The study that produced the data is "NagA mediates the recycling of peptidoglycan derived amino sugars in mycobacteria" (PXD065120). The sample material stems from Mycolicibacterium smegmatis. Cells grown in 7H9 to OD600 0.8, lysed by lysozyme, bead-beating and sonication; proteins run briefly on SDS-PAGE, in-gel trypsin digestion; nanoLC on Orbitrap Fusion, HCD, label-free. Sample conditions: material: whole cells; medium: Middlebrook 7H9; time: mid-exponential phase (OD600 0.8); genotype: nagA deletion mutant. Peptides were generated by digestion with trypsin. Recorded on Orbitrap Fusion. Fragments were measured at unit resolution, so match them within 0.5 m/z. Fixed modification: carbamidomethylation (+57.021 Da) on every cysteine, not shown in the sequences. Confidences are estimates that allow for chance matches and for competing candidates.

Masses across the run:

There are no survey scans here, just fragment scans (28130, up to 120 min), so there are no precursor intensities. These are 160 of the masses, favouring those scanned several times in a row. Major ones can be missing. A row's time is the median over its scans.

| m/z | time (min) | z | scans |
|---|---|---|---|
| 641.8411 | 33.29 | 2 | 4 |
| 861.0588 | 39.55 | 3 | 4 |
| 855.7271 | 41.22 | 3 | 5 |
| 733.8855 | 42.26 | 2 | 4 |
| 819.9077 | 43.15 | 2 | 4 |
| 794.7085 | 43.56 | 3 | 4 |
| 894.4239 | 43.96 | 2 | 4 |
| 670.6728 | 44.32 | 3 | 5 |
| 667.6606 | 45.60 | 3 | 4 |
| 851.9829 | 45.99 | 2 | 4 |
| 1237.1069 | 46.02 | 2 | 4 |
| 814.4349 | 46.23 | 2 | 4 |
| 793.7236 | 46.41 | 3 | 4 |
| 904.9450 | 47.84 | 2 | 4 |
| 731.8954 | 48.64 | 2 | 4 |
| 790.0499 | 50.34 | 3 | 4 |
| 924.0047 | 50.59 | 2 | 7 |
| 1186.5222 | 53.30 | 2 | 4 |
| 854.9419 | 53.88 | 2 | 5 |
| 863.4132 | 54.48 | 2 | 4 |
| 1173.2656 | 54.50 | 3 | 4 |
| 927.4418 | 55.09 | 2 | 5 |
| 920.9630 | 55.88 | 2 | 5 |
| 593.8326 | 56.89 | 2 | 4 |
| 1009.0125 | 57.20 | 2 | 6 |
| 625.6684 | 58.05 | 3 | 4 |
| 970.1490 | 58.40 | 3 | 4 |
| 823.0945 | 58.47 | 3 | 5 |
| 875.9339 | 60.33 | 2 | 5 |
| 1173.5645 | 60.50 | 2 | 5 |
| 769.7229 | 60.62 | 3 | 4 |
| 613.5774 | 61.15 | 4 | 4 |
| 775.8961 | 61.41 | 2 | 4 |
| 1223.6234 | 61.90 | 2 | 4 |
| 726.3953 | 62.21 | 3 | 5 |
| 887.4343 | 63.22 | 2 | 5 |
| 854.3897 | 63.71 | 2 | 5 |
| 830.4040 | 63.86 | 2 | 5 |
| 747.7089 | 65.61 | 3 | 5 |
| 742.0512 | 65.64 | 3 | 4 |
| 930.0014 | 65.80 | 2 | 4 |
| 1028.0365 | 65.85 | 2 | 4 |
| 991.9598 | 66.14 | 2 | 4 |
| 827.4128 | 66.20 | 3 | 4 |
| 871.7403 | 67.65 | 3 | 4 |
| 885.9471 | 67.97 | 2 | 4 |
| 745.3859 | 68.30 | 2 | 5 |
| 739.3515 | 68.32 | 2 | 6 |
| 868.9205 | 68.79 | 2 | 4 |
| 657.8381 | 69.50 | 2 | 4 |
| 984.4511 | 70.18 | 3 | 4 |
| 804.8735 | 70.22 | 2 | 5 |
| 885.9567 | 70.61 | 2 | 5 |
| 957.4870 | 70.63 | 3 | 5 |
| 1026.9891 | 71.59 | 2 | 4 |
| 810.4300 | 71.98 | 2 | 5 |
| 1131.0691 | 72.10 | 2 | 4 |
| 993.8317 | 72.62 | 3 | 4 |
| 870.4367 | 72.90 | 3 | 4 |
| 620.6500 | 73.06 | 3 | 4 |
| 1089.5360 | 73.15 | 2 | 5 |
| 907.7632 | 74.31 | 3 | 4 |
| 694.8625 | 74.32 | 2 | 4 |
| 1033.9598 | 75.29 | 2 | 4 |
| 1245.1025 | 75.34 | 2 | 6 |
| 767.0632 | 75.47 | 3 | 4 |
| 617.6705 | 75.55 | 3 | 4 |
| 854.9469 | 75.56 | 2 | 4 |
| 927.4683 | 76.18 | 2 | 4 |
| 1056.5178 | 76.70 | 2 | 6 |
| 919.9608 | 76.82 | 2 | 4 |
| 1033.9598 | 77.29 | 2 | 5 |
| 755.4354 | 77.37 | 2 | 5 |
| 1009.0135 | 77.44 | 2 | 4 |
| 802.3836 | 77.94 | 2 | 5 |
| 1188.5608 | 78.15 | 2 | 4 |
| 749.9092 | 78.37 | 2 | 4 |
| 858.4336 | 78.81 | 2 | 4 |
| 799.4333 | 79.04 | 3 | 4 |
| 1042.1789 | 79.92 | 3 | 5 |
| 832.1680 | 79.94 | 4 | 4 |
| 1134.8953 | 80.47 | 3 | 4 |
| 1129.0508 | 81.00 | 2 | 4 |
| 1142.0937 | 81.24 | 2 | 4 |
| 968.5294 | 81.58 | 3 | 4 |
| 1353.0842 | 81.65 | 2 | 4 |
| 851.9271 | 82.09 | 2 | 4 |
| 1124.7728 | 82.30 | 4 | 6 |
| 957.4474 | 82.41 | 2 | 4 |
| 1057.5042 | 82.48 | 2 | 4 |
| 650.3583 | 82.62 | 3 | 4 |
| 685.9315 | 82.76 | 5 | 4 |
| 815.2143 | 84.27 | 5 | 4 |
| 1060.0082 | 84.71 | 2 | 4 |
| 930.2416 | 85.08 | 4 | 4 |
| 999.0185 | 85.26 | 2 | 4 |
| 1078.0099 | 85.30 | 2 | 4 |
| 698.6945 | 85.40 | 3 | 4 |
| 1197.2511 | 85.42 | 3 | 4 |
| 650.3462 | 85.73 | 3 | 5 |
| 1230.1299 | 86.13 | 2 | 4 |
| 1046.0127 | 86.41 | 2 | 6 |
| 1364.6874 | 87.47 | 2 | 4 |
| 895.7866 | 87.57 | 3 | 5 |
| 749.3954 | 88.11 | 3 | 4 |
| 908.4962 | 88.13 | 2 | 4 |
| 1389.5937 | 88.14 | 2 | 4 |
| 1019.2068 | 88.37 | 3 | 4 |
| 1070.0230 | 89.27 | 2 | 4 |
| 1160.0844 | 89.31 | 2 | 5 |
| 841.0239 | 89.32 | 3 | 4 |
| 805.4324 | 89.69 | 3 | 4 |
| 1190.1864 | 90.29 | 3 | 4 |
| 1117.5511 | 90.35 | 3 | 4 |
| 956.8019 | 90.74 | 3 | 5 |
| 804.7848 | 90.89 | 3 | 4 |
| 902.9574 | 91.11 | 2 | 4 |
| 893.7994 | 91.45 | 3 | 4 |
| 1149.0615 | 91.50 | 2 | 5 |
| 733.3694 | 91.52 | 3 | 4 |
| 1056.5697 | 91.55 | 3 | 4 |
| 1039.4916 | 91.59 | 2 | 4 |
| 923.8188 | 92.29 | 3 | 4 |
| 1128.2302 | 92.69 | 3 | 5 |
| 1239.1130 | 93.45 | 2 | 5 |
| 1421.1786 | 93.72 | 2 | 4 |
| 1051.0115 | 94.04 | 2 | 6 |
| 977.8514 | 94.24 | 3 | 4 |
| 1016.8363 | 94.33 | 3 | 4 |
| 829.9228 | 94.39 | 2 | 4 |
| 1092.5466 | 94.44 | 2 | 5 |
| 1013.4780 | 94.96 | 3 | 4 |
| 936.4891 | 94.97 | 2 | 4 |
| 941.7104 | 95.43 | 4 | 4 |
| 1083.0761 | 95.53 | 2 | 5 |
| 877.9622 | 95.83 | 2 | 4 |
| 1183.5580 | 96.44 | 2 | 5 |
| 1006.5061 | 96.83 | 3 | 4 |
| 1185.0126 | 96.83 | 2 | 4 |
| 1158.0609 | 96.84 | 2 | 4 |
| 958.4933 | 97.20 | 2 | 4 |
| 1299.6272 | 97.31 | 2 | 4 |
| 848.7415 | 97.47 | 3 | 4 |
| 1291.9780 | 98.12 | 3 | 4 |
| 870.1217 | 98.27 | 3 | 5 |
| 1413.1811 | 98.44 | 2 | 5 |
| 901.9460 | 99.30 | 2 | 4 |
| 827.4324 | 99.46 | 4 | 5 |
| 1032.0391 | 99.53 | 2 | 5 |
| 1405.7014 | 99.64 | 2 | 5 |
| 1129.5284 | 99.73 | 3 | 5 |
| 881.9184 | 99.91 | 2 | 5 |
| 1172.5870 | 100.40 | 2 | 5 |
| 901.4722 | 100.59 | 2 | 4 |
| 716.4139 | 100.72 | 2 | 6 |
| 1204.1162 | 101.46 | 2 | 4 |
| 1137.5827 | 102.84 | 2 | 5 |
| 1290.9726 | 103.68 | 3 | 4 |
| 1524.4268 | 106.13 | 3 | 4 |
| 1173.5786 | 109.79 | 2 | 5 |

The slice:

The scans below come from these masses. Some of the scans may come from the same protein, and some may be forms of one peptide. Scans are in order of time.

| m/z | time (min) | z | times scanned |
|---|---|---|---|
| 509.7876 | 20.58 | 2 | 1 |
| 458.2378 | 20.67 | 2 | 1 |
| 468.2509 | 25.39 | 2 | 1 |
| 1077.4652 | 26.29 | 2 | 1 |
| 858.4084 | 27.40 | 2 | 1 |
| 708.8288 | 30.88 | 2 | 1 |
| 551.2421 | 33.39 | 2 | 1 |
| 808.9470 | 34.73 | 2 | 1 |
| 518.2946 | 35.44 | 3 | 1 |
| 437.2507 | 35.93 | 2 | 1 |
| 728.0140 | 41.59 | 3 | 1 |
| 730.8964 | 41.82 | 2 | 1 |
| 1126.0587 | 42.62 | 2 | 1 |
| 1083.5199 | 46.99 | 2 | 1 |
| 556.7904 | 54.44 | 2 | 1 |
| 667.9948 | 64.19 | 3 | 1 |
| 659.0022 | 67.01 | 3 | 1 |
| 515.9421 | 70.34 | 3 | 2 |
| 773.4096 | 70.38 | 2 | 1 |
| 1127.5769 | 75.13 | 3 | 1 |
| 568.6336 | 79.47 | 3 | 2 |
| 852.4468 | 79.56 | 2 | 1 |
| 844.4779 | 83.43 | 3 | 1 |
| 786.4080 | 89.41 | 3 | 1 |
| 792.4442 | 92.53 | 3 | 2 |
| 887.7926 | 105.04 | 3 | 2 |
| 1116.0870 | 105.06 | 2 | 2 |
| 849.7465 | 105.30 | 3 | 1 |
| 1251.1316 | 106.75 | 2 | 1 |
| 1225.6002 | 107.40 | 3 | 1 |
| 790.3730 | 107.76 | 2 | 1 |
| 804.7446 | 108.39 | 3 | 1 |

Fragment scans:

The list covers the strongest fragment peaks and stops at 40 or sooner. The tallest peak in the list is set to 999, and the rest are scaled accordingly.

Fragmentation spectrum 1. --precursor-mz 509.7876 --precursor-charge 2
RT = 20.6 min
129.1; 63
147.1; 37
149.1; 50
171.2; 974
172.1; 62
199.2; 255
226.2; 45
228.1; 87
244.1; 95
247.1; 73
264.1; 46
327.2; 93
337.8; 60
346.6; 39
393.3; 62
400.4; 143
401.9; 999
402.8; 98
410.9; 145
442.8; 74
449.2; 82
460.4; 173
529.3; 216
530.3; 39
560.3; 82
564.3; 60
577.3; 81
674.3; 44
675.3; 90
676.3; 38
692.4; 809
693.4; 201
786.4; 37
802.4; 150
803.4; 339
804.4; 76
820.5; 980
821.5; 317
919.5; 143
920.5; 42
Fragment assignments: 401.9 [y(6)-H2O++] | 820.5 [y(6)] | 171.2 [a(2)] | 692.4 [y(5)] | 803.4 [y(6)-NH3] | 821.5 [y(6) iso1] | 199.2 [b(2)] | 529.3 [y(4)] | 693.4 [y(5) iso1] | 460.4 [y(7)++] | 802.4 [y(6)-H2O] | 410.9 [y(6)++] | 919.5 [y(7)] | 400.4 [y(3)] | 244.1 [y(2)] | 327.2 [b(3)] | 675.3 [y(5)-NH3] | 804.4 [y(6)-NH3 iso1] | 129.1 [y(1)-H2O] | 337.8 [y(5)-H2O++] | 226.2 [y(2)-H2O] | 674.3 [y(5)-H2O] | 920.5 [y(7) iso1] | 530.3 [y(4) iso1] | 676.3 [y(5)-NH3 iso1] | 147.1 [y(1)]
First choice: VVQYERPK (prob. 99%)

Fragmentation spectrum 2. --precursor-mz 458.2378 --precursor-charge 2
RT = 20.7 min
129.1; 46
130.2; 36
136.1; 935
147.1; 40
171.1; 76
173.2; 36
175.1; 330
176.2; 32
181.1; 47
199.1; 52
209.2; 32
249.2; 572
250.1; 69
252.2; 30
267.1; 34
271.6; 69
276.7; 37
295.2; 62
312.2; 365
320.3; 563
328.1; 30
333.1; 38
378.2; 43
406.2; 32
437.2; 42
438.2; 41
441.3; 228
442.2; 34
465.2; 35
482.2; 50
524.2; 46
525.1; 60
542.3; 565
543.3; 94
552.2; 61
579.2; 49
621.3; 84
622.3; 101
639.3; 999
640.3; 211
Fragment assignments: 639.3 [y(5)] | 136.1 [Imm-Y] | 249.2 [a(2)] | 542.3 [y(4)] | 320.3 [y(5)++] | 312.2 [y(2)] | 175.1 [y(1)] | 441.3 [y(3)] | 640.3 [y(5) iso1] | 622.3 [y(5)-NH3] | 543.3 [y(4) iso1] | 621.3 [y(5)-H2O] | 271.6 [y(4)++] | 295.2 [y(2)-NH3] | 524.2 [y(4)-H2O] | 442.2 [y(3) iso1]
First choice: LYPTEHR (prob. 99%)

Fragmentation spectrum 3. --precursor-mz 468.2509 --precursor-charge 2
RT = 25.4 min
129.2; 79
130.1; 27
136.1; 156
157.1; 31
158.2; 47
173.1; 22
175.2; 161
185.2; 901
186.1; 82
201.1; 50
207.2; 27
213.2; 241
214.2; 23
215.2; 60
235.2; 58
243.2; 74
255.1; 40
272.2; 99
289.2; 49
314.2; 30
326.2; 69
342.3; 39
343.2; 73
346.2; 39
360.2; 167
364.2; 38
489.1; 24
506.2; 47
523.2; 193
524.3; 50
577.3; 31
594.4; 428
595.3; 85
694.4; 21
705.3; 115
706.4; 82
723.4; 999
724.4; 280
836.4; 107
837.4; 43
Fragment assignments: 723.4 [y(6)] | 185.2 [a(2)] | 594.4 [y(5)] | 724.4 [y(6) iso1] | 213.2 [b(2)] | 523.2 [y(4)] | 360.2 [y(3)] | 175.2 [y(1)] | 136.1 [Imm-Y] | 705.3 [y(6)-H2O] | 836.4 [y(7)] | 272.2 [y(2)-NH3] | 595.3 [y(5) iso1] | 343.2 [y(3)-NH3] | 524.3 [y(4) iso1] | 289.2 [y(2)] | 158.2 [y(1)-NH3] | 506.2 [y(4)-NH3] | 837.4 [y(7) iso1] | 577.3 [y(5)-NH3] | 157.1 [y(1)-H2O] | 314.2 [a(3)]
First choice: VIEAYANR (prob. 99%)

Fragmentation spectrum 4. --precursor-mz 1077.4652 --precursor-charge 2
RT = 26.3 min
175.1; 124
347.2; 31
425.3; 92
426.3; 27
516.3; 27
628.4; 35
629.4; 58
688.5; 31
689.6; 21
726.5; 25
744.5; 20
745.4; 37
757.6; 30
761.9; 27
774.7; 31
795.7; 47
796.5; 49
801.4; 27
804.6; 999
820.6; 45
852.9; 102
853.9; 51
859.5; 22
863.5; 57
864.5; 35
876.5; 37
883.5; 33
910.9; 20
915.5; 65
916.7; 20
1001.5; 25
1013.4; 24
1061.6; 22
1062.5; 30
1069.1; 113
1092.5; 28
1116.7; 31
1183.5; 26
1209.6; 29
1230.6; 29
Fragment assignments: 804.6 [y(13)++] | 175.1 [y(1)] | 852.9 [y(14)-H2O++] | 425.3 [y(3)] | 863.5 [y(7)] | 864.5 [y(7) iso1] | 1062.5 [b(9)] | 1092.5 [y(9)] | 426.3 [y(3) iso1]
First choice: NSDDDPRFDNDSVHDIHR (prob. 90%)

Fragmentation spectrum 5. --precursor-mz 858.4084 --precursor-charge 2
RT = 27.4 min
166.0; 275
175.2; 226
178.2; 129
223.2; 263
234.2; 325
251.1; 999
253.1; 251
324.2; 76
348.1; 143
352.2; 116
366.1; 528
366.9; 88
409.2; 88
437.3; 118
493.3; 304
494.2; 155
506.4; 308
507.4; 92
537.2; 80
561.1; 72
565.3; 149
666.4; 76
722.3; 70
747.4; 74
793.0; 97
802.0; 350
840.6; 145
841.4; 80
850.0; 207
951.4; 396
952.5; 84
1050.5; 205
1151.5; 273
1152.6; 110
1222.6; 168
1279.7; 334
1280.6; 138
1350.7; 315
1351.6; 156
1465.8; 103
Fragment assignments: 251.1 [b(2)] | 366.1 [b(3)] | 951.4 [y(8)] | 802.0 [y(15)++] | 1279.7 [y(12)] | 1350.7 [y(13)] | 493.3 [y(4)] | 1151.5 [y(10)] | 223.2 [a(2)] | 175.2 [y(1)] | 1050.5 [y(9)] | 1222.6 [y(11)] | 1351.6 [y(13) iso1] | 494.2 [b(5)] | 565.3 [b(6)] | 348.1 [b(3)-H2O] | 1280.6 [y(12) iso1] | 437.3 [b(4)] | 1152.6 [y(10) iso1] | 1465.8 [y(14)] | 793.0 [y(15)-H2O++] | 409.2 [a(4)] | 366.9 [b(3) iso1] | 952.5 [y(8) iso1] | 537.2 [a(6)] | 666.4 [b(7)] | 747.4 [b(8)-H2O] | 722.3 [y(6)]
First choice: LHDAGATVTQNDNGFR (prob. 99%)

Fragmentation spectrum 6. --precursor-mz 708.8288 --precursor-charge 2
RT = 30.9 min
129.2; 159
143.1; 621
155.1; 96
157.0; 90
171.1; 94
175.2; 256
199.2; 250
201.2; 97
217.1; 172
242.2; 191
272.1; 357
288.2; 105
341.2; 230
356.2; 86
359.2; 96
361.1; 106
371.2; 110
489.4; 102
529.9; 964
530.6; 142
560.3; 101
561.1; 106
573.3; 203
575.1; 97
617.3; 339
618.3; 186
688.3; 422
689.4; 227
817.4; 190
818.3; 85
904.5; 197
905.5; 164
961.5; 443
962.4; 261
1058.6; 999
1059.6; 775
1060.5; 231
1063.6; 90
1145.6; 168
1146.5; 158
Fragment assignments: 1058.6 [y(10)] | 529.9 [y(10)++] | 1059.6 [y(10) iso1] | 143.1 [b(2)] | 961.5 [y(9)] | 688.3 [y(6)] | 272.1 [b(3)] | 617.3 [y(5)] | 962.4 [y(9) iso1] | 175.2 [y(1)] | 341.2 [b(4)-H2O] | 689.4 [y(6) iso1] | 573.3 [y(11)++] | 904.5 [y(8)] | 817.4 [y(7)] | 1145.6 [y(11)] | 361.1 [y(2)] | 489.4 [y(3)] | 560.3 [y(4)] | 359.2 [b(4)] | 818.3 [y(7) iso1]
First choice: AAESPGSEAGAQWR (prob. 99%)

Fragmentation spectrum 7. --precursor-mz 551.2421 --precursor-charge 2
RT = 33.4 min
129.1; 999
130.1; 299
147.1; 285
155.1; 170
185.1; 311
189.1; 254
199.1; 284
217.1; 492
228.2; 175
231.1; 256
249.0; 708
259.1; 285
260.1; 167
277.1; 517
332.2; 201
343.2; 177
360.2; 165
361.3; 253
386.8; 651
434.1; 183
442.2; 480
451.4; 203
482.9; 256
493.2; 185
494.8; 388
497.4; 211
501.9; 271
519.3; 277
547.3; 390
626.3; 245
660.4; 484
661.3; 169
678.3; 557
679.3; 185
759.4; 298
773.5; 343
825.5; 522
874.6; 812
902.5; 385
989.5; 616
Fragment assignments: 129.1 [y(1)-H2O] | 249.0 [a(2)] | 678.3 [y(6)] | 825.5 [y(7)] | 277.1 [b(2)] | 147.1 [y(1)] | 259.1 [b(2)-H2O] | 361.3 [y(3)] | 626.3 [b(5)] | 679.3 [y(6) iso1] | 493.2 [b(4)-H2O] | 343.2 [y(3)-H2O]
First choice: M(ox)EFSDDTLK (prob. 99%)

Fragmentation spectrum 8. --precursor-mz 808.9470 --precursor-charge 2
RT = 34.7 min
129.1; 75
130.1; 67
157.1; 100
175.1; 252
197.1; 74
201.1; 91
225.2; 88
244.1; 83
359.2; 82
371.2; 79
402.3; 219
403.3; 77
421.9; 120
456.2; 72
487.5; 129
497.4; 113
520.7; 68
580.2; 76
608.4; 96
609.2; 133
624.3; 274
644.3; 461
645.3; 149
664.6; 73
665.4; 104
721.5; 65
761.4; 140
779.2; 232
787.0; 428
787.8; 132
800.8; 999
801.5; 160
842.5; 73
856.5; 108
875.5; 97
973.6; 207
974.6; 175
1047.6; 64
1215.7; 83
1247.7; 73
Fragment assignments: 800.8 [p-NH3++] | 644.3 [y(5)] | 624.3 [b(6)] | 175.1 [y(1)] | 402.3 [y(3)] | 973.6 [b(9)] | 645.3 [y(5) iso1] | 761.4 [b(7)] | 487.5 [b(9)++] | 497.4 [a(5) or y(8)++] | 856.5 [y(7)] | 157.1 [y(1)-H2O] | 608.4 [b(11)++] | 1215.7 [b(11)] | 371.2 [b(3)] | 403.3 [y(3) iso1] | 129.1 [a(1)]
First choice: RITPGVHPDIELNR (prob. 99%)

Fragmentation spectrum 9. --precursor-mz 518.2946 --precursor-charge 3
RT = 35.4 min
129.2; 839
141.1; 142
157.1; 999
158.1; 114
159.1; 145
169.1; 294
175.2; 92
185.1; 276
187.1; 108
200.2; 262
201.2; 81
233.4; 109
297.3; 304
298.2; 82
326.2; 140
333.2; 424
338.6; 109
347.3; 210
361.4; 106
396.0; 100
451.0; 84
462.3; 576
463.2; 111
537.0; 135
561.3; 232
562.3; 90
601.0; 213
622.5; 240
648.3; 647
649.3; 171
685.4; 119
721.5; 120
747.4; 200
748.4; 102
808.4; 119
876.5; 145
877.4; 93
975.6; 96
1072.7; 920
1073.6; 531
Fragment assignments: 157.1 [a(2) or y(1)-H2O] | 1072.7 [y(10)] | 648.3 [y(6)] | 462.3 [y(4)] | 1073.6 [y(10) iso1] | 333.2 [y(3)] | 185.1 [b(2)] | 561.3 [y(5)] | 601.0 [y(11)++] | 747.4 [y(7)] | 649.3 [y(6) iso1] | 876.5 [y(8)] | 537.0 [y(10)++] | 685.4 [y(13)++] | 463.2 [y(4) iso1] | 748.4 [y(7) iso1] | 975.6 [y(9)] | 877.4 [y(8) iso1] | 175.2 [y(1)] | 562.3 [y(5) iso1]
First choice: ALPAKPVEVSVEGTR (prob. 99%)

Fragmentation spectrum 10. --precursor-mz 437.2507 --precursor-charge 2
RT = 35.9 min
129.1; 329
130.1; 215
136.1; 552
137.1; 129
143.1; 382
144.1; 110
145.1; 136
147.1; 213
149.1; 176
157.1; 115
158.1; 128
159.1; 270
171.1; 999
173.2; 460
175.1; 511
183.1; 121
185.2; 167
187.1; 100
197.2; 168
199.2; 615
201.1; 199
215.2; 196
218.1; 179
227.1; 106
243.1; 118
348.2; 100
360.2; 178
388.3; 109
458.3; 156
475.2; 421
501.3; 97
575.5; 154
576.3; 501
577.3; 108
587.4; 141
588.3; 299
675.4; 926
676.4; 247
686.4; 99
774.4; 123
Fragment assignments: 171.1 [a(2)] | 675.4 [y(6)] | 199.2 [b(2)] | 175.1 [y(1)] | 576.3 [y(5)] | 475.2 [y(4)] | 159.1 [Imm-W] | 676.4 [y(6) iso1] | 458.3 [y(4)-NH3] | 158.1 [y(1)-NH3] | 774.4 [y(7)] | 157.1 [y(1)-H2O] | 577.3 [y(5) iso1]
First choice: VVVTGGWR (prob. 99%)

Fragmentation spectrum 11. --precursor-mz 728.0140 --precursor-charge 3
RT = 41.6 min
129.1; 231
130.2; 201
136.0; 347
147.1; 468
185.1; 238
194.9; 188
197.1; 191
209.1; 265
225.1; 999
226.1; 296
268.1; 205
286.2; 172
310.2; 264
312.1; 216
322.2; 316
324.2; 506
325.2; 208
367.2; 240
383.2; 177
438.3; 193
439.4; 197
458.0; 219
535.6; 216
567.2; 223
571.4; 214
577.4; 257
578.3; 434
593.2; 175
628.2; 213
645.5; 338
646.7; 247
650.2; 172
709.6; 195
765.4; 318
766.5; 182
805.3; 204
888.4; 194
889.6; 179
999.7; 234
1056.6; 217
Fragment assignments: 147.1 [y(1)] | 578.3 [y(15)+++] | 136.0 [Imm-Y] | 765.4 [y(7)] | 322.2 [b(3)] | 310.2 [y(2)] | 367.2 [y(3)] | 185.1 [b(2)] | 999.7 [y(17)++] | 129.1 [y(1)-H2O] | 1056.6 [y(10)] | 628.2 [b(11)++] | 709.6 [b(12)++] | 766.5 [y(7) iso1] | 383.2 [y(7)++]
First choice: IAHEYM(ox)IDHGAYPSTLGYK (prob. 99%)

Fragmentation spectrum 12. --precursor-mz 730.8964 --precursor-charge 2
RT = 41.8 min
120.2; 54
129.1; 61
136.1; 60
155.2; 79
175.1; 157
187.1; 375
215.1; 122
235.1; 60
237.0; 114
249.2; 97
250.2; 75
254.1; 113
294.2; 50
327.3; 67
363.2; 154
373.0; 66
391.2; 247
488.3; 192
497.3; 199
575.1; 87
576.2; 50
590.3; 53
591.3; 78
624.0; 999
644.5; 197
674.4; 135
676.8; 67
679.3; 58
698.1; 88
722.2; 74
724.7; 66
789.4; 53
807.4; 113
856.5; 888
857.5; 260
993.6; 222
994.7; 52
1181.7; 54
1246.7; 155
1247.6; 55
Against scan 8, the neutral mass is about 156.10 Da lighter. Recurring here: that scan's y(1), y(5) and y(7). Moved by the same mass: scan 8's b(3) to 215.1 (b(2) here).
Fragment assignments: 624.0 [y(11)++] | 856.5 [y(7)] | 187.1 [a(2)] | 857.5 [y(7) iso1] | 993.6 [y(8)] | 497.3 [y(8)++] | 644.5 [y(5)] | 488.3 [y(8)-H2O++] | 175.1 [y(1)] | 1246.7 [y(11)] | 674.4 [y(12)++ or a(7)] | 215.1 [b(2)] | 1247.6 [y(11) iso1] | 789.4 [a(8)] | 994.7 [y(8) iso1] | 294.2 [b(3)-H2O]
First choice: ITPGVHPDIELNR (prob. 99%)

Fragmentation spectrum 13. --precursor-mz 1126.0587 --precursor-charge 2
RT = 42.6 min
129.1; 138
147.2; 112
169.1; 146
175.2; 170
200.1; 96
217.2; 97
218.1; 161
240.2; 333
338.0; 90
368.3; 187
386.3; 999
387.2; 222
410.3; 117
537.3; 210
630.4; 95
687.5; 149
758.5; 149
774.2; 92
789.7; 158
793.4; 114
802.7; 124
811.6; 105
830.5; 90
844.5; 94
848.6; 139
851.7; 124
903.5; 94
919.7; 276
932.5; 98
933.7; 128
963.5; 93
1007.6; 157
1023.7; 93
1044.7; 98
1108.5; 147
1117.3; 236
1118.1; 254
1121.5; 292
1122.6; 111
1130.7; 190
Fragment assignments: 386.3 [y(4)] | 240.2 [a(3)] | 1121.5 [b(11)] | 1117.3 [p-H2O++] | 387.2 [y(4) iso1] | 537.3 [b(5)] | 1130.7 [y(13)] | 368.3 [y(4)-H2O] | 218.1 [y(2)] | 687.5 [b(7)-H2O or y(7)] | 169.1 [b(2)] | 129.1 [y(1)-H2O] | 147.2 [y(1)] | 1122.6 [b(11) iso1] | 200.1 [y(2)-H2O] | 630.4 [y(6)]
First choice: PAVLRPAGEDDGANGGSGPFPAAK (prob. 90%)

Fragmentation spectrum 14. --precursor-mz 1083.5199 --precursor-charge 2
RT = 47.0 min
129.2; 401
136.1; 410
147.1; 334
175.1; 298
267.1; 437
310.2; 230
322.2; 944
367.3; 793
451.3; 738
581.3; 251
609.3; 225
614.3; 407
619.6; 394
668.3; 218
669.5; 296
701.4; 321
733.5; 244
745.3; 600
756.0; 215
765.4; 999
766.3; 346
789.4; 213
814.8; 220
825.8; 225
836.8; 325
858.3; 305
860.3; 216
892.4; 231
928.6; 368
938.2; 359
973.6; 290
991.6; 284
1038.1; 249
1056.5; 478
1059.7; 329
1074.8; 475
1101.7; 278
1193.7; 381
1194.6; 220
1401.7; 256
Against scan 11, the neutral mass is about 15.99 Da lighter. Recurring here: scan 11's b(3), y(1), y(2), y(3), y(7) and y(10). Moved by the same mass, divided by the ion's charge: that scan's b(12)++ to 701.4, y(17)++ to 991.6.
Fragment assignments: 765.4 [y(7)] | 322.2 [b(3)] | 367.3 [y(3)] | 451.3 [b(4)] | 745.3 [b(6)] | 1056.5 [y(10)] | 1074.8 [p-H2O++] | 136.1 [Imm-Y] | 614.3 [b(5)] | 129.2 [y(1)-H2O] | 1193.7 [y(11)] | 928.6 [y(8)] | 766.3 [y(7) iso1] | 147.1 [y(1)] | 701.4 [b(12)++] | 858.3 [b(7)] | 973.6 [b(8)] | 991.6 [y(17)++] | 1401.7 [b(12)] | 581.3 [y(5)] | 310.2 [y(2)] | 1194.6 [y(11) iso1] | 668.3 [y(6)]
First choice: IAHEYMIDHGAYPSTLGYK (prob. 99%)

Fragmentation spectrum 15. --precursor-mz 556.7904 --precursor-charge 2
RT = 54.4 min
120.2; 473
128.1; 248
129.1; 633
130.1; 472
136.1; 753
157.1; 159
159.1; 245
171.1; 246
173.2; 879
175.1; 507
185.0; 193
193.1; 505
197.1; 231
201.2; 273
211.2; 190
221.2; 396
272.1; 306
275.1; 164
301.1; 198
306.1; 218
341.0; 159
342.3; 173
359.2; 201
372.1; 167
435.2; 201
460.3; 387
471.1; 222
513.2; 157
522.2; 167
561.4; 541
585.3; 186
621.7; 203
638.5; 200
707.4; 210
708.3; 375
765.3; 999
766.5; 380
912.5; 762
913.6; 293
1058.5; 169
Fragment assignments: 765.3 [y(7)] | 173.2 [a(2)] | 912.5 [y(8)] | 561.4 [y(5)] | 175.1 [y(1)] | 120.2 [Imm-F] | 460.3 [y(4)] | 766.5 [y(7) iso1] | 708.3 [y(6)] | 913.6 [y(8) iso1] | 201.2 [b(2)] | 359.2 [y(3)] | 342.3 [y(3)-NH3] | 157.1 [y(1)-H2O]
First choice: VTFGFTTPSR (prob. 99%)

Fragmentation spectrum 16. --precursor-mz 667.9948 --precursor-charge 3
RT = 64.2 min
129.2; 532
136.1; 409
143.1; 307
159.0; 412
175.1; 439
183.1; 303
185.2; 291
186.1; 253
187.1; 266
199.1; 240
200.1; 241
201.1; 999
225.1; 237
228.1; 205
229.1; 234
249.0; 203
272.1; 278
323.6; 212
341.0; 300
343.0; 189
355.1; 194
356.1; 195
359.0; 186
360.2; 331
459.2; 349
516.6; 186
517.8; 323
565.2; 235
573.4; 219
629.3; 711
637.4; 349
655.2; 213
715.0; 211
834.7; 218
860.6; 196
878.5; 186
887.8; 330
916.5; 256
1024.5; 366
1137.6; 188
Fragment assignments: 201.1 [a(2)] | 629.3 [y(7)] | 175.1 [y(1)] | 159.0 [y(3)++] | 136.1 [Imm-Y] | 1024.5 [y(10)] | 459.2 [y(5)] | 887.8 [y(17)++] | 229.1 [b(2)] | 228.1 [y(2)-H2O or b(4)++] | 1137.6 [y(11)] | 878.5 [y(17)-H2O++] | 516.6 [y(15)+++]
First choice: EVPEGTDHLTYMGLAAAAR (prob. 99%)

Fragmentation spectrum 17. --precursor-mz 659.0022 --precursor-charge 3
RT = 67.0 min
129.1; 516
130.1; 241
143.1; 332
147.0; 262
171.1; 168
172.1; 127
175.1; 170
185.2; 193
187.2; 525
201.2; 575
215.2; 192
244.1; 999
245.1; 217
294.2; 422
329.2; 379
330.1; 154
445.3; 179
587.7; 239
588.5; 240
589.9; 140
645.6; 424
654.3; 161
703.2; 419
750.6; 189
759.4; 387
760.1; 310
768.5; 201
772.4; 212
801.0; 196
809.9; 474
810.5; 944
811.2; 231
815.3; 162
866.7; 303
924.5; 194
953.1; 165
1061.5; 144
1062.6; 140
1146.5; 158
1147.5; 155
Fragment assignments: 244.1 [b(3)] | 129.1 [b(2) or y(1)-H2O] | 809.9 [y(13)++] | 645.6 [y(10)++] | 294.2 [y(2)] | 703.2 [y(11)++] | 759.4 [y(12)++] | 866.7 [y(14)++] | 147.0 [y(1)] | 587.7 [y(9)++] | 768.5 [y(6)] | 801.0 [y(13)-H2O++] | 924.5 [y(7)] | 750.6 [y(12)-H2O++ or y(6)-H2O] | 654.3 [y(5)-NH3] | 1061.5 [y(8)]
First choice: AGDITLDDLHRPETFFK (prob. 99%)

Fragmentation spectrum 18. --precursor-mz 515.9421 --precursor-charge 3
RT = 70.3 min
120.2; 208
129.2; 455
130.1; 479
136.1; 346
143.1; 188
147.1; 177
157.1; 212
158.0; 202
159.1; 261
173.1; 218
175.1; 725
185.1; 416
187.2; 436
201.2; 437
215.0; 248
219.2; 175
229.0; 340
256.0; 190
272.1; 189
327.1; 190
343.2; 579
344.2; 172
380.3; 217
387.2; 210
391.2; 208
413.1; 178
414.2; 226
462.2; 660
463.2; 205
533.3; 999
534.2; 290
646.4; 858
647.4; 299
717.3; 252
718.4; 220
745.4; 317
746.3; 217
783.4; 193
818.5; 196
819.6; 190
Fragment assignments: 533.3 [y(5)] | 646.4 [y(6)] | 175.1 [y(1)] | 462.2 [y(4)] | 201.2 [a(2)] | 229.0 [b(2)] | 745.4 [y(7)] | 647.4 [y(6) iso1] | 534.2 [y(5) iso1] | 157.1 [y(1)-H2O] | 391.2 [y(3)] | 463.2 [y(4) iso1] | 783.4 [b(8)-H2O] | 272.1 [y(2)-H2O]
First choice: VEISGESVVLAATDR (prob. 99%)

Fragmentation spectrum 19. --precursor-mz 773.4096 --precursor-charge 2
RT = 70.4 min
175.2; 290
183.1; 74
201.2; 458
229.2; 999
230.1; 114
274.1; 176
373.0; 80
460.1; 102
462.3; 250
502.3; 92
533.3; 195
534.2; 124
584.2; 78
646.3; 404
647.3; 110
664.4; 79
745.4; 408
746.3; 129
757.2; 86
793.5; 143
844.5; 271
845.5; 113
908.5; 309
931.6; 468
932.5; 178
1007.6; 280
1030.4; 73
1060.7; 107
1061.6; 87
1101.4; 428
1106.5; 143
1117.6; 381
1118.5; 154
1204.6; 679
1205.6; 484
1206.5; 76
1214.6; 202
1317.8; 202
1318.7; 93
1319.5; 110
Same neutral mass as scan 18, in a different charge state and at about the same time. Recurring here: that scan's b(2), y(1), y(4), y(5), y(6) and y(7).
Fragment assignments: 229.2 [b(2)] | 1204.6 [y(12)] | 1205.6 [y(12) iso1] | 931.6 [y(9)] | 201.2 [a(2)] | 745.4 [y(7)] | 646.3 [y(6)] | 1117.6 [y(11)] | 175.2 [y(1)] | 844.5 [y(8)] | 462.3 [y(4)] | 1317.8 [y(13)] | 533.3 [y(5)] | 932.5 [y(9) iso1] | 1118.5 [y(11) iso1] | 746.3 [y(7) iso1] | 845.5 [y(8) iso1] | 647.3 [y(6) iso1] | 1060.7 [y(10)] | 1318.7 [y(13) iso1] | 1061.6 [y(10) iso1]
First choice: VEISGESVVLAATDR (prob. 99%)

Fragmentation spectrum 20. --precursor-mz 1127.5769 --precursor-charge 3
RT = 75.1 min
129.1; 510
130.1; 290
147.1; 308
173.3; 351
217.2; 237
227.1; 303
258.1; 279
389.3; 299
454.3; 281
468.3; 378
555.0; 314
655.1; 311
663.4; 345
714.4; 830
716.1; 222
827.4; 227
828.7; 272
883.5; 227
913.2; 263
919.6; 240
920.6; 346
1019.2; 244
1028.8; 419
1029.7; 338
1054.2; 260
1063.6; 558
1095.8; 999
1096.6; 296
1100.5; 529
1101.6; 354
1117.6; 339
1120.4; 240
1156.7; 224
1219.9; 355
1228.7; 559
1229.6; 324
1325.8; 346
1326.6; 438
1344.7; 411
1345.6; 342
Fragment assignments: 714.4 [y(6)] | 1228.7 [y(10) or b(10)] | 1100.5 [b(9)] | 129.1 [y(1)-H2O] | 1028.8 [y(18)++ or b(18)++] | 1219.9 [b(21)++] | 1101.6 [b(9) iso1] | 173.3 [a(2)] | 1325.8 [y(11) or b(11)] | 920.6 [b(16)++] | 147.1 [y(1)] | 389.3 [y(3)] | 454.3 [b(4)] | 258.1 [y(2)-H2O] | 919.6 [y(16)-H2O++] | 827.4 [b(14)++]
First choice: SIPRPEYAWKPTVQEGSEPWVQTPEVIEK (prob. 90%)

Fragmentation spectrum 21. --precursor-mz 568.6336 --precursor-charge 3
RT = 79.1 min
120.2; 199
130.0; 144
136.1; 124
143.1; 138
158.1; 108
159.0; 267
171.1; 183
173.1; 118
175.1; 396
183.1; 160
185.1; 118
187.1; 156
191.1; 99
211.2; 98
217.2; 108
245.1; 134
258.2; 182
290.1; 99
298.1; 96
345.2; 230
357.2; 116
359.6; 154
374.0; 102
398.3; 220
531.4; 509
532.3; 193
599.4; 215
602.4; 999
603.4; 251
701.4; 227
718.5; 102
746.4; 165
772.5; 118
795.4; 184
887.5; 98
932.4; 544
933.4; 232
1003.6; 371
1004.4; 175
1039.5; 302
Fragment assignments: 602.4 [y(5)] | 932.4 [b(8)] | 531.4 [y(4)] | 175.1 [y(1)] | 1003.6 [b(9)] | 159.0 [Imm-W] | 603.4 [y(5) iso1] | 933.4 [b(8) iso1] | 345.2 [y(3)] | 701.4 [y(6)] | 599.4 [b(5)] | 120.2 [Imm-F] | 532.3 [y(4) iso1] | 171.1 [a(2)] | 1004.4 [b(9) iso1] | 746.4 [b(6)] | 772.5 [y(7)] | 374.0 [b(6)++] | 887.5 [y(8)]
First choice: VVREDFADAVAWVAR (prob. 99%)

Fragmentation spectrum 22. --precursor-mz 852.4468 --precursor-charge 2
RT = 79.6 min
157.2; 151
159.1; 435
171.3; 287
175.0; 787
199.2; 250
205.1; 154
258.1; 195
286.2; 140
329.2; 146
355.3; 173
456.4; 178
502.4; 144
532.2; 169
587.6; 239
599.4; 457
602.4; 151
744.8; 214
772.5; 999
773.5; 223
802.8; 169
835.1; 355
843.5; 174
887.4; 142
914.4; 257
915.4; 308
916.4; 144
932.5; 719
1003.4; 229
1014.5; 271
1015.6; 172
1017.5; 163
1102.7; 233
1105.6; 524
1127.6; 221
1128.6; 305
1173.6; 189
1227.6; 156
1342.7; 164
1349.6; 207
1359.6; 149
Same neutral mass as scan 21, in a different charge state and at about the same time. Shared peaks include that scan's b(5), b(8), b(9), y(1), y(5), y(7) and y(8).
Fragment assignments: 772.5 [y(7)] | 175.0 [y(1)] | 932.5 [b(8)] | 1105.6 [y(10)] | 599.4 [b(5)] | 159.1 [Imm-W] | 915.4 [b(8)-NH3] | 171.3 [a(2)] | 914.4 [b(8)-H2O] | 199.2 [b(2)] | 1102.7 [b(10)] | 1003.4 [b(9)] | 773.5 [y(7) iso1] | 1349.6 [y(12)] | 1173.6 [b(11)] | 456.4 [a(4)] | 843.5 [p-H2O++] | 355.3 [b(3)] | 802.8 [y(14)++] | 1342.7 [b(12)-NH3] | 602.4 [y(5)] | 157.2 [y(1)-H2O] | 1359.6 [b(12)] | 916.4 [b(8)-NH3 iso1] | 502.4 [b(9)++] | 887.4 [y(8)]
First choice: VVREDFADAVAWVAR (prob. 99%)

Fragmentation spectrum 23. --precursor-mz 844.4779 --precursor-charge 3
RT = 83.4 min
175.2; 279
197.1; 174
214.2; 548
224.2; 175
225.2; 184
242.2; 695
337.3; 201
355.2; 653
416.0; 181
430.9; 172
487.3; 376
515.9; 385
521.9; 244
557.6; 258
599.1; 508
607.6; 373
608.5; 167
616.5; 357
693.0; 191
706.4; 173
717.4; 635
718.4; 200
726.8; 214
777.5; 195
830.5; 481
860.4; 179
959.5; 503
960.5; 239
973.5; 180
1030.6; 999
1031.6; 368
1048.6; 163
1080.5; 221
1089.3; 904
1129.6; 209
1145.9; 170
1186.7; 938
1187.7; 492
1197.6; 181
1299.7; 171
Fragment assignments: 1030.6 [y(9)] | 1186.7 [y(11)] | 1089.3 [y(21)++] | 242.2 [b(2)] | 355.2 [b(3)] | 717.4 [y(6)] | 214.2 [a(2)] | 959.5 [y(8)] | 1187.7 [y(11) iso1] | 830.5 [y(7)] | 515.9 [y(9)++] | 487.3 [y(4)] | 1031.6 [y(9) iso1] | 616.5 [y(5)] | 175.2 [y(1)] | 521.9 [b(10)-H2O++] | 960.5 [y(8) iso1] | 726.8 [y(21)+++] | 1129.6 [y(10)] | 337.3 [b(3)-H2O] | 718.4 [y(6) iso1] | 777.5 [y(15)-NH3++ or y(15)-H2O++] | 693.0 [b(14)-H2O++] | 225.2 [b(2)-NH3] | 416.0 [y(7)++] | 224.2 [b(2)-H2O] | 1299.7 [y(12)] | 1145.9 [y(22)++]
First choice: QLLPAEHTAVATIGVAELTEAIKR (prob. 99%)

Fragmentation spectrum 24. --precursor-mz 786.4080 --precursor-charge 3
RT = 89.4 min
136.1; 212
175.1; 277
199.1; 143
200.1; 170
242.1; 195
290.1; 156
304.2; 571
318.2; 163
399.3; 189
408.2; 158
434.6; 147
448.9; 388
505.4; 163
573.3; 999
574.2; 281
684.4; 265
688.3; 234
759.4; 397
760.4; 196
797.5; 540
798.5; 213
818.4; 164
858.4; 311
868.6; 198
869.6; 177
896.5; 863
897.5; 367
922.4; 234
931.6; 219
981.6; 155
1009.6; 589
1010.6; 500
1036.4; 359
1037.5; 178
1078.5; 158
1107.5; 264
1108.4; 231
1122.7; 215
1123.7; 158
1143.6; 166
Fragment assignments: 573.3 [y(5)] | 896.5 [b(8)] | 1009.6 [b(9)] | 304.2 [y(2)] | 797.5 [b(7)] | 759.4 [y(7)] | 448.9 [b(8)++] | 897.5 [b(8) iso1] | 1036.4 [y(9)] | 574.2 [y(5) iso1] | 175.1 [y(1)] | 684.4 [b(6)] | 1107.5 [y(10)] | 688.3 [y(6)] | 922.4 [y(8)] | 1108.4 [y(10) iso1] | 1122.7 [b(10) or y(20)++] | 798.5 [b(7) iso1] | 136.1 [Imm-Y] | 868.6 [a(8)] | 760.4 [y(7) iso1] | 242.1 [a(2)] | 399.3 [b(7)++] | 1037.5 [y(9) iso1] | 505.4 [b(9)++] | 981.6 [a(9)]
First choice: LRDGLELVLLQANYADGPDER (prob. 99%)

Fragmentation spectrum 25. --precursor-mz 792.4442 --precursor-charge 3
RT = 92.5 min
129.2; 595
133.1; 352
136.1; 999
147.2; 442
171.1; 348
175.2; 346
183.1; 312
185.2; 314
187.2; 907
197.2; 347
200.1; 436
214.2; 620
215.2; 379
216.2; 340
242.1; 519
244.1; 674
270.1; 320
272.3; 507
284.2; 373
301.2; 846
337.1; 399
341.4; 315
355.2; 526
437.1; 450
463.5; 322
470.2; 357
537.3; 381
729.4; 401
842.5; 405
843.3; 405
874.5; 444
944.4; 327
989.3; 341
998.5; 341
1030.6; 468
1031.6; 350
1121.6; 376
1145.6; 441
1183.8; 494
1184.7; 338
Relative to scan 23, the neutral mass is about 156.10 Da lighter. Shared peaks include scan 23's b(3). Moved by the same mass: scan 23's y(9) to 874.5 (y(8) here), y(11) to 1030.6 (y(10) here).
Fragment assignments: 214.2 [a(2)] | 355.2 [b(3)] | 1030.6 [y(10)] | 874.5 [y(8)] | 147.2 [y(1)] | 1031.6 [y(10) iso1]
First choice: QLLPAEHTAVATIGVAELTEAIK (prob. 60%)

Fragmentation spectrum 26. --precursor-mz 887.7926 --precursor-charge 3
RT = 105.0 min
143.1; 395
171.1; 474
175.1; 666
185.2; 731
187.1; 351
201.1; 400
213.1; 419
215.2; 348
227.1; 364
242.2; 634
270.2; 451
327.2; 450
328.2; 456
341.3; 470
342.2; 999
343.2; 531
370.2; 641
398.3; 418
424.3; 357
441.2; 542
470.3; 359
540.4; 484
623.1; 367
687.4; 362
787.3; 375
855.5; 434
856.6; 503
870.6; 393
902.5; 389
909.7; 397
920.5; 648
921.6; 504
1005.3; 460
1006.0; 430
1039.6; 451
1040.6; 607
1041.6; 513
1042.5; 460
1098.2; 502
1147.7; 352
Fragment assignments: 175.1 [y(1)] | 370.2 [b(5)] | 1040.6 [y(19)++] | 540.4 [y(4)] | 1005.3 [y(18)++] | 870.6 [y(15)++] | 687.4 [y(5)]
First choice: AGAGLVLAGLVADGETEVHDVFHIDR (prob. 90%)

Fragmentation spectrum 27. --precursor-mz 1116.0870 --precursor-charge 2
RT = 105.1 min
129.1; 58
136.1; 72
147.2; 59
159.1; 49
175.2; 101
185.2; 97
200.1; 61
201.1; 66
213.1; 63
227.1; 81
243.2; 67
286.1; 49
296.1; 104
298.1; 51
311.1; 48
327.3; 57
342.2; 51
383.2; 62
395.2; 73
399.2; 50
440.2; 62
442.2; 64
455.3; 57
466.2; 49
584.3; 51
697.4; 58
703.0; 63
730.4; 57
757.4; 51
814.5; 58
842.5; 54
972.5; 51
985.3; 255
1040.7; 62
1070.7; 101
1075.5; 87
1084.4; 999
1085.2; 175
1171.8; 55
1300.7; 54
Fragment assignments: 175.2 [y(1)] | 201.1 [b(2)-H2O] | 814.5 [b(8)-H2O] | 730.4 [y(8)] | 584.3 [y(6)-H2O]
First choice: FANLEVSAVEEAGALGAATLAAR (prob. 60%)

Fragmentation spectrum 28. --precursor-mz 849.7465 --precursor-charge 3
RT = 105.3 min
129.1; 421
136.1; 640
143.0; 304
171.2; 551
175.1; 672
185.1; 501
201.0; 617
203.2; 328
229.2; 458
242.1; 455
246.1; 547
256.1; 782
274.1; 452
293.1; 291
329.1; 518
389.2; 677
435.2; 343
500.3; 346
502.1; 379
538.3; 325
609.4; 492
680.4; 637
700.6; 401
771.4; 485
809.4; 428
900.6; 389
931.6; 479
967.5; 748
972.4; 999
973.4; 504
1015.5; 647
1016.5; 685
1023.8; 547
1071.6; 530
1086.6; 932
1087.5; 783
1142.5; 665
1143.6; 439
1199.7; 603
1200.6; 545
Fragment assignments: 972.4 [y(8)] | 256.1 [b(3)-H2O] | 389.2 [b(4)] | 175.1 [y(1)] | 1142.5 [y(10)] | 136.1 [Imm-Y] | 680.4 [y(6)] | 1023.8 [y(18)++] | 246.1 [y(2)] | 1071.6 [y(9)] | 973.4 [y(8) iso1] | 185.1 [b(2)-H2O] | 609.4 [y(5)] | 931.6 [y(16)++] | 274.1 [b(3)] | 1143.6 [y(10) iso1] | 809.4 [y(7)] | 502.1 [b(5)] | 500.3 [y(13)+++] | 203.2 [b(2)] | 538.3 [y(4)]
First choice: DSADLLAAYELDKAVYEAAYEAR (prob. 99%)

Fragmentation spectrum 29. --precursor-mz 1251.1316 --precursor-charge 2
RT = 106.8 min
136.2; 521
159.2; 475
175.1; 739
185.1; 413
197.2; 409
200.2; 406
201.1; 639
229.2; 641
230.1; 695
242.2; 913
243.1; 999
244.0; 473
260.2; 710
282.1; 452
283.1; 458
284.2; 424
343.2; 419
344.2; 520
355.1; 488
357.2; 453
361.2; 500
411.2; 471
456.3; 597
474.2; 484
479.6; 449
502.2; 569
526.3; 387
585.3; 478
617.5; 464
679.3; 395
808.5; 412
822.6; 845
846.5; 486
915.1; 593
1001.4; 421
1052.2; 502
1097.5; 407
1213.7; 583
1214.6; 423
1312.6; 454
Fragment assignments: 242.2 [y(2)-H2O] | 260.2 [y(2) or a(2)] | 1213.7 [b(10)] | 361.2 [y(3)] | 474.2 [y(4)] | 1312.6 [b(11)] | 1214.6 [b(10) iso1] | 1001.4 [b(8)] | 1097.5 [b(9)-NH3]
First choice: WTAQFEHTLVVTEDGAEILTQL (prob. 90%)

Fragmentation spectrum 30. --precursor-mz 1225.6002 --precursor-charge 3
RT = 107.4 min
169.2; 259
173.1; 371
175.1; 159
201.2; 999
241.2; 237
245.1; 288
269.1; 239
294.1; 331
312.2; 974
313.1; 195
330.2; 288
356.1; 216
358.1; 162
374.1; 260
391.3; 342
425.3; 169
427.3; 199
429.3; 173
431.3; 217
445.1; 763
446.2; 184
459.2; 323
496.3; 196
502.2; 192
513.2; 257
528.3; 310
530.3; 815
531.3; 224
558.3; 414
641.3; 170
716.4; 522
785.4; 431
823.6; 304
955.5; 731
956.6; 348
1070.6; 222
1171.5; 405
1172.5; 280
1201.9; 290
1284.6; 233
Fragment assignments: 201.2 [b(2)] | 312.2 [b(3)-H2O] | 530.3 [a(5)] | 445.1 [b(4)] | 955.5 [y(9)] | 785.4 [y(7)] | 558.3 [b(5)] | 1171.5 [y(11)] | 173.1 [a(2)] | 956.6 [y(9) iso1] | 391.3 [y(3)] | 528.3 [y(4)] | 823.6 [y(15)++] | 1201.9 [y(22)++ or y(33)+++] | 330.2 [b(3)] | 1172.5 [y(11) iso1] | 374.1 [y(3)-NH3] | 1284.6 [y(12)] | 1070.6 [y(10)] | 427.3 [b(4)-H2O] | 446.2 [b(4) iso1] | 641.3 [y(5)] | 175.1 [y(1)]
First choice: AEEDLPVDFAGEPLTIAFNPTYLTDGLGSLHSER (prob. 90%)

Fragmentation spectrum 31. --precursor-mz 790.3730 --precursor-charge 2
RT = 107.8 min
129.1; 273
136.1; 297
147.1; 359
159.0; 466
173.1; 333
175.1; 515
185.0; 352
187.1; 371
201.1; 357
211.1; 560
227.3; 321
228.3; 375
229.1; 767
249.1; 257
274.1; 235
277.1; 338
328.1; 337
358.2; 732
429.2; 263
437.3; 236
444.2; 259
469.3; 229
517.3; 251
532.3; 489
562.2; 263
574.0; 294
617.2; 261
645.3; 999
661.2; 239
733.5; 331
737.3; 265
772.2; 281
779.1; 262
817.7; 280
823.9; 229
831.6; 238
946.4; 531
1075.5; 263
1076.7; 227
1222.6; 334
Fragment assignments: 645.3 [y(5)] | 229.1 [b(2)] | 358.2 [b(3)] | 211.1 [b(2)-H2O] | 946.4 [y(7)] | 175.1 [y(1)] | 532.3 [y(4)] | 159.0 [Imm-W] | 201.1 [a(2)] | 1222.6 [y(9)] | 1075.5 [y(8)] | 1076.7 [y(8) iso1]
First choice: (ac)-SVEFEDWLTQQR (prob. 99%)

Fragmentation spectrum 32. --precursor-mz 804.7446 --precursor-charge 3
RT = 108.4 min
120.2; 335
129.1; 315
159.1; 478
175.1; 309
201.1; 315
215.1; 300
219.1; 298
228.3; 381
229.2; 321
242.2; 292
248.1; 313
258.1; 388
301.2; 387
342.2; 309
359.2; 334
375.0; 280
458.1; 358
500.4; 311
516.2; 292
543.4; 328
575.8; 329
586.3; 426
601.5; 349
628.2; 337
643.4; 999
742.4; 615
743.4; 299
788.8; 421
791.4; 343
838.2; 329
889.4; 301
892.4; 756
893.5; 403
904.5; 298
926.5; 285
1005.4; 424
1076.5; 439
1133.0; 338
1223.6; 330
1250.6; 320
Fragment assignments: 643.4 [y(7)] | 742.4 [y(8)] | 586.3 [y(6)] | 1133.0 [y(23)++] | 120.2 [Imm-F] | 201.1 [b(2)-H2O] | 175.1 [y(1)] | 889.4 [y(9)] | 743.4 [y(8) iso1] | 219.1 [b(2)] | 904.5 [b(9) or y(18)++]
First choice: FADLTGAEVGATFDQFVGGIALGR (prob. 90%)

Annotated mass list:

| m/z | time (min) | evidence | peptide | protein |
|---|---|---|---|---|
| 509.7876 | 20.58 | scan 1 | VVQYERPK | murA |
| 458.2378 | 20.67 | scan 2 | LYPTEHR | murA |
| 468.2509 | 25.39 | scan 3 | VIEAYANR | map |
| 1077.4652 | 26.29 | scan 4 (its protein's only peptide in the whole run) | NSDDDPRFDNDSVHDIHR | Alpha-glucosidase (I7GCQ5) (rests on one peptide) |
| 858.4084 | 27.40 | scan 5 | LHDAGATVTQNDNGFR | murA |
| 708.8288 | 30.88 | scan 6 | AAESPGSEAGAQWR | Carbohydrate kinase FGGY (I7F889) |
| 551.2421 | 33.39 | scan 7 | M(ox)EFSDDTLK | dnaN |
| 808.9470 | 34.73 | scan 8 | RITPGVHPDIELNR | mak |
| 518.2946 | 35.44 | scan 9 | ALPAKPVEVSVEGTR | dnaN |
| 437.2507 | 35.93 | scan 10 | VVVTGGWR | Carbohydrate kinase FGGY (I7F889) |
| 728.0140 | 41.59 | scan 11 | IAHEYM(ox)IDHGAYPSTLGYK | map |
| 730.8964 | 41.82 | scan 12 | ITPGVHPDIELNR | mak |
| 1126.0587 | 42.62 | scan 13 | PAVLRPAGEDDGANGGSGPFPAAK | dnaN |
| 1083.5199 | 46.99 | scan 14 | IAHEYMIDHGAYPSTLGYK | map |
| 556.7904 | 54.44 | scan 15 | VTFGFTTPSR | dnaN |
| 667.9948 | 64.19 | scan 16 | EVPEGTDHLTYMGLAAAAR | NADH ubiquinone oxidoreductase 20 kDa subunit (I7G634) |
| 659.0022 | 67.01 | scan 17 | AGDITLDDLHRPETFFK | NADH ubiquinone oxidoreductase 20 kDa subunit (I7G634) |
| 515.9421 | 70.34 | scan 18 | VEISGESVVLAATDR | dnaN |
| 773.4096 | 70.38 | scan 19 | VEISGESVVLAATDR | dnaN |
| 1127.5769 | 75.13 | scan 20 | SIPRPEYAWKPTVQEGSEPWVQTPEVIEK | map |
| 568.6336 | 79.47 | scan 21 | VVREDFADAVAWVAR | dnaN |
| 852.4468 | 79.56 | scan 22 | VVREDFADAVAWVAR | dnaN |
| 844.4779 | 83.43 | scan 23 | QLLPAEHTAVATIGVAELTEAIKR | dnaN |
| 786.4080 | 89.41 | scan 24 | LRDGLELVLLQANYADGPDER | mak |
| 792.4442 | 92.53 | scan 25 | QLLPAEHTAVATIGVAELTEAIK (uncertain) | dnaN, if the peptide is right |
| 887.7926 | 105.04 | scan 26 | AGAGLVLAGLVADGETEVHDVFHIDR | murA |
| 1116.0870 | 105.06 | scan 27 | FANLEVSAVEEAGALGAATLAAR (uncertain) | Carbohydrate kinase FGGY (I7F889), if the peptide is right |
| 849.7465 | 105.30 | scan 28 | DSADLLAAYELDKAVYEAAYEAR | mak |
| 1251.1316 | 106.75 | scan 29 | WTAQFEHTLVVTEDGAEILTQL | map |
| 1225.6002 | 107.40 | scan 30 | AEEDLPVDFAGEPLTIAFNPTYLTDGLGSLHSER | dnaN |
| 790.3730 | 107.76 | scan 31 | (ac)-SVEFEDWLTQQR | mak |
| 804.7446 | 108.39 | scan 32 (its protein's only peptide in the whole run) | FADLTGAEVGATFDQFVGGIALGR | Diacetyl reductase [(S)-acetoin forming] (I7GDB9) (rests on one peptide) |

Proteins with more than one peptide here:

- Scans 1, 2, 5 and 26: 4 peptides of UDP-N-acetylglucosamine 1-carboxyvinyltransferase (murA, I7FIQ1). These scans cover residues 222-228, 267-290 and 372-397 of its 418 residues.
- Scans 3, 11, 14, 20 and 29: 4 peptides of Methionine aminopeptidase (map, I7FJS2). These scans cover residues 21-49, 80-98, 186-193 and 264-285 of its 285 residues.
- Scans 6 and 10: 2 peptides of Carbohydrate kinase FGGY (MSMEI_1337, I7F889). These scans cover residues 352-365 and 392-399 of its 448 residues. Scan 27 may belong here too.
- Scans 7, 9, 13, 15, 18, 19, 21, 22, 23 and 30: 8 peptides of Beta sliding clamp (dnaN, A0QND6). These scans cover residues 15-29, 90-104, 167-181, 261-284, 297-305 and 316-383 of its 397 residues. Scan 25 may belong here too.
- Scans 8, 12, 24, 28 and 31: 5 peptides of Maltokinase (mak, A0R6D9). These scans cover residues 2-13, 33-53, 149-162 and 401-423 of its 441 residues.
- Scans 16 and 17: 2 peptides of NADH ubiquinone oxidoreductase 20 kDa subunit (MSMEI_2206, I7G634). These scans cover residues 180-196 and 291-309 of its 323 residues.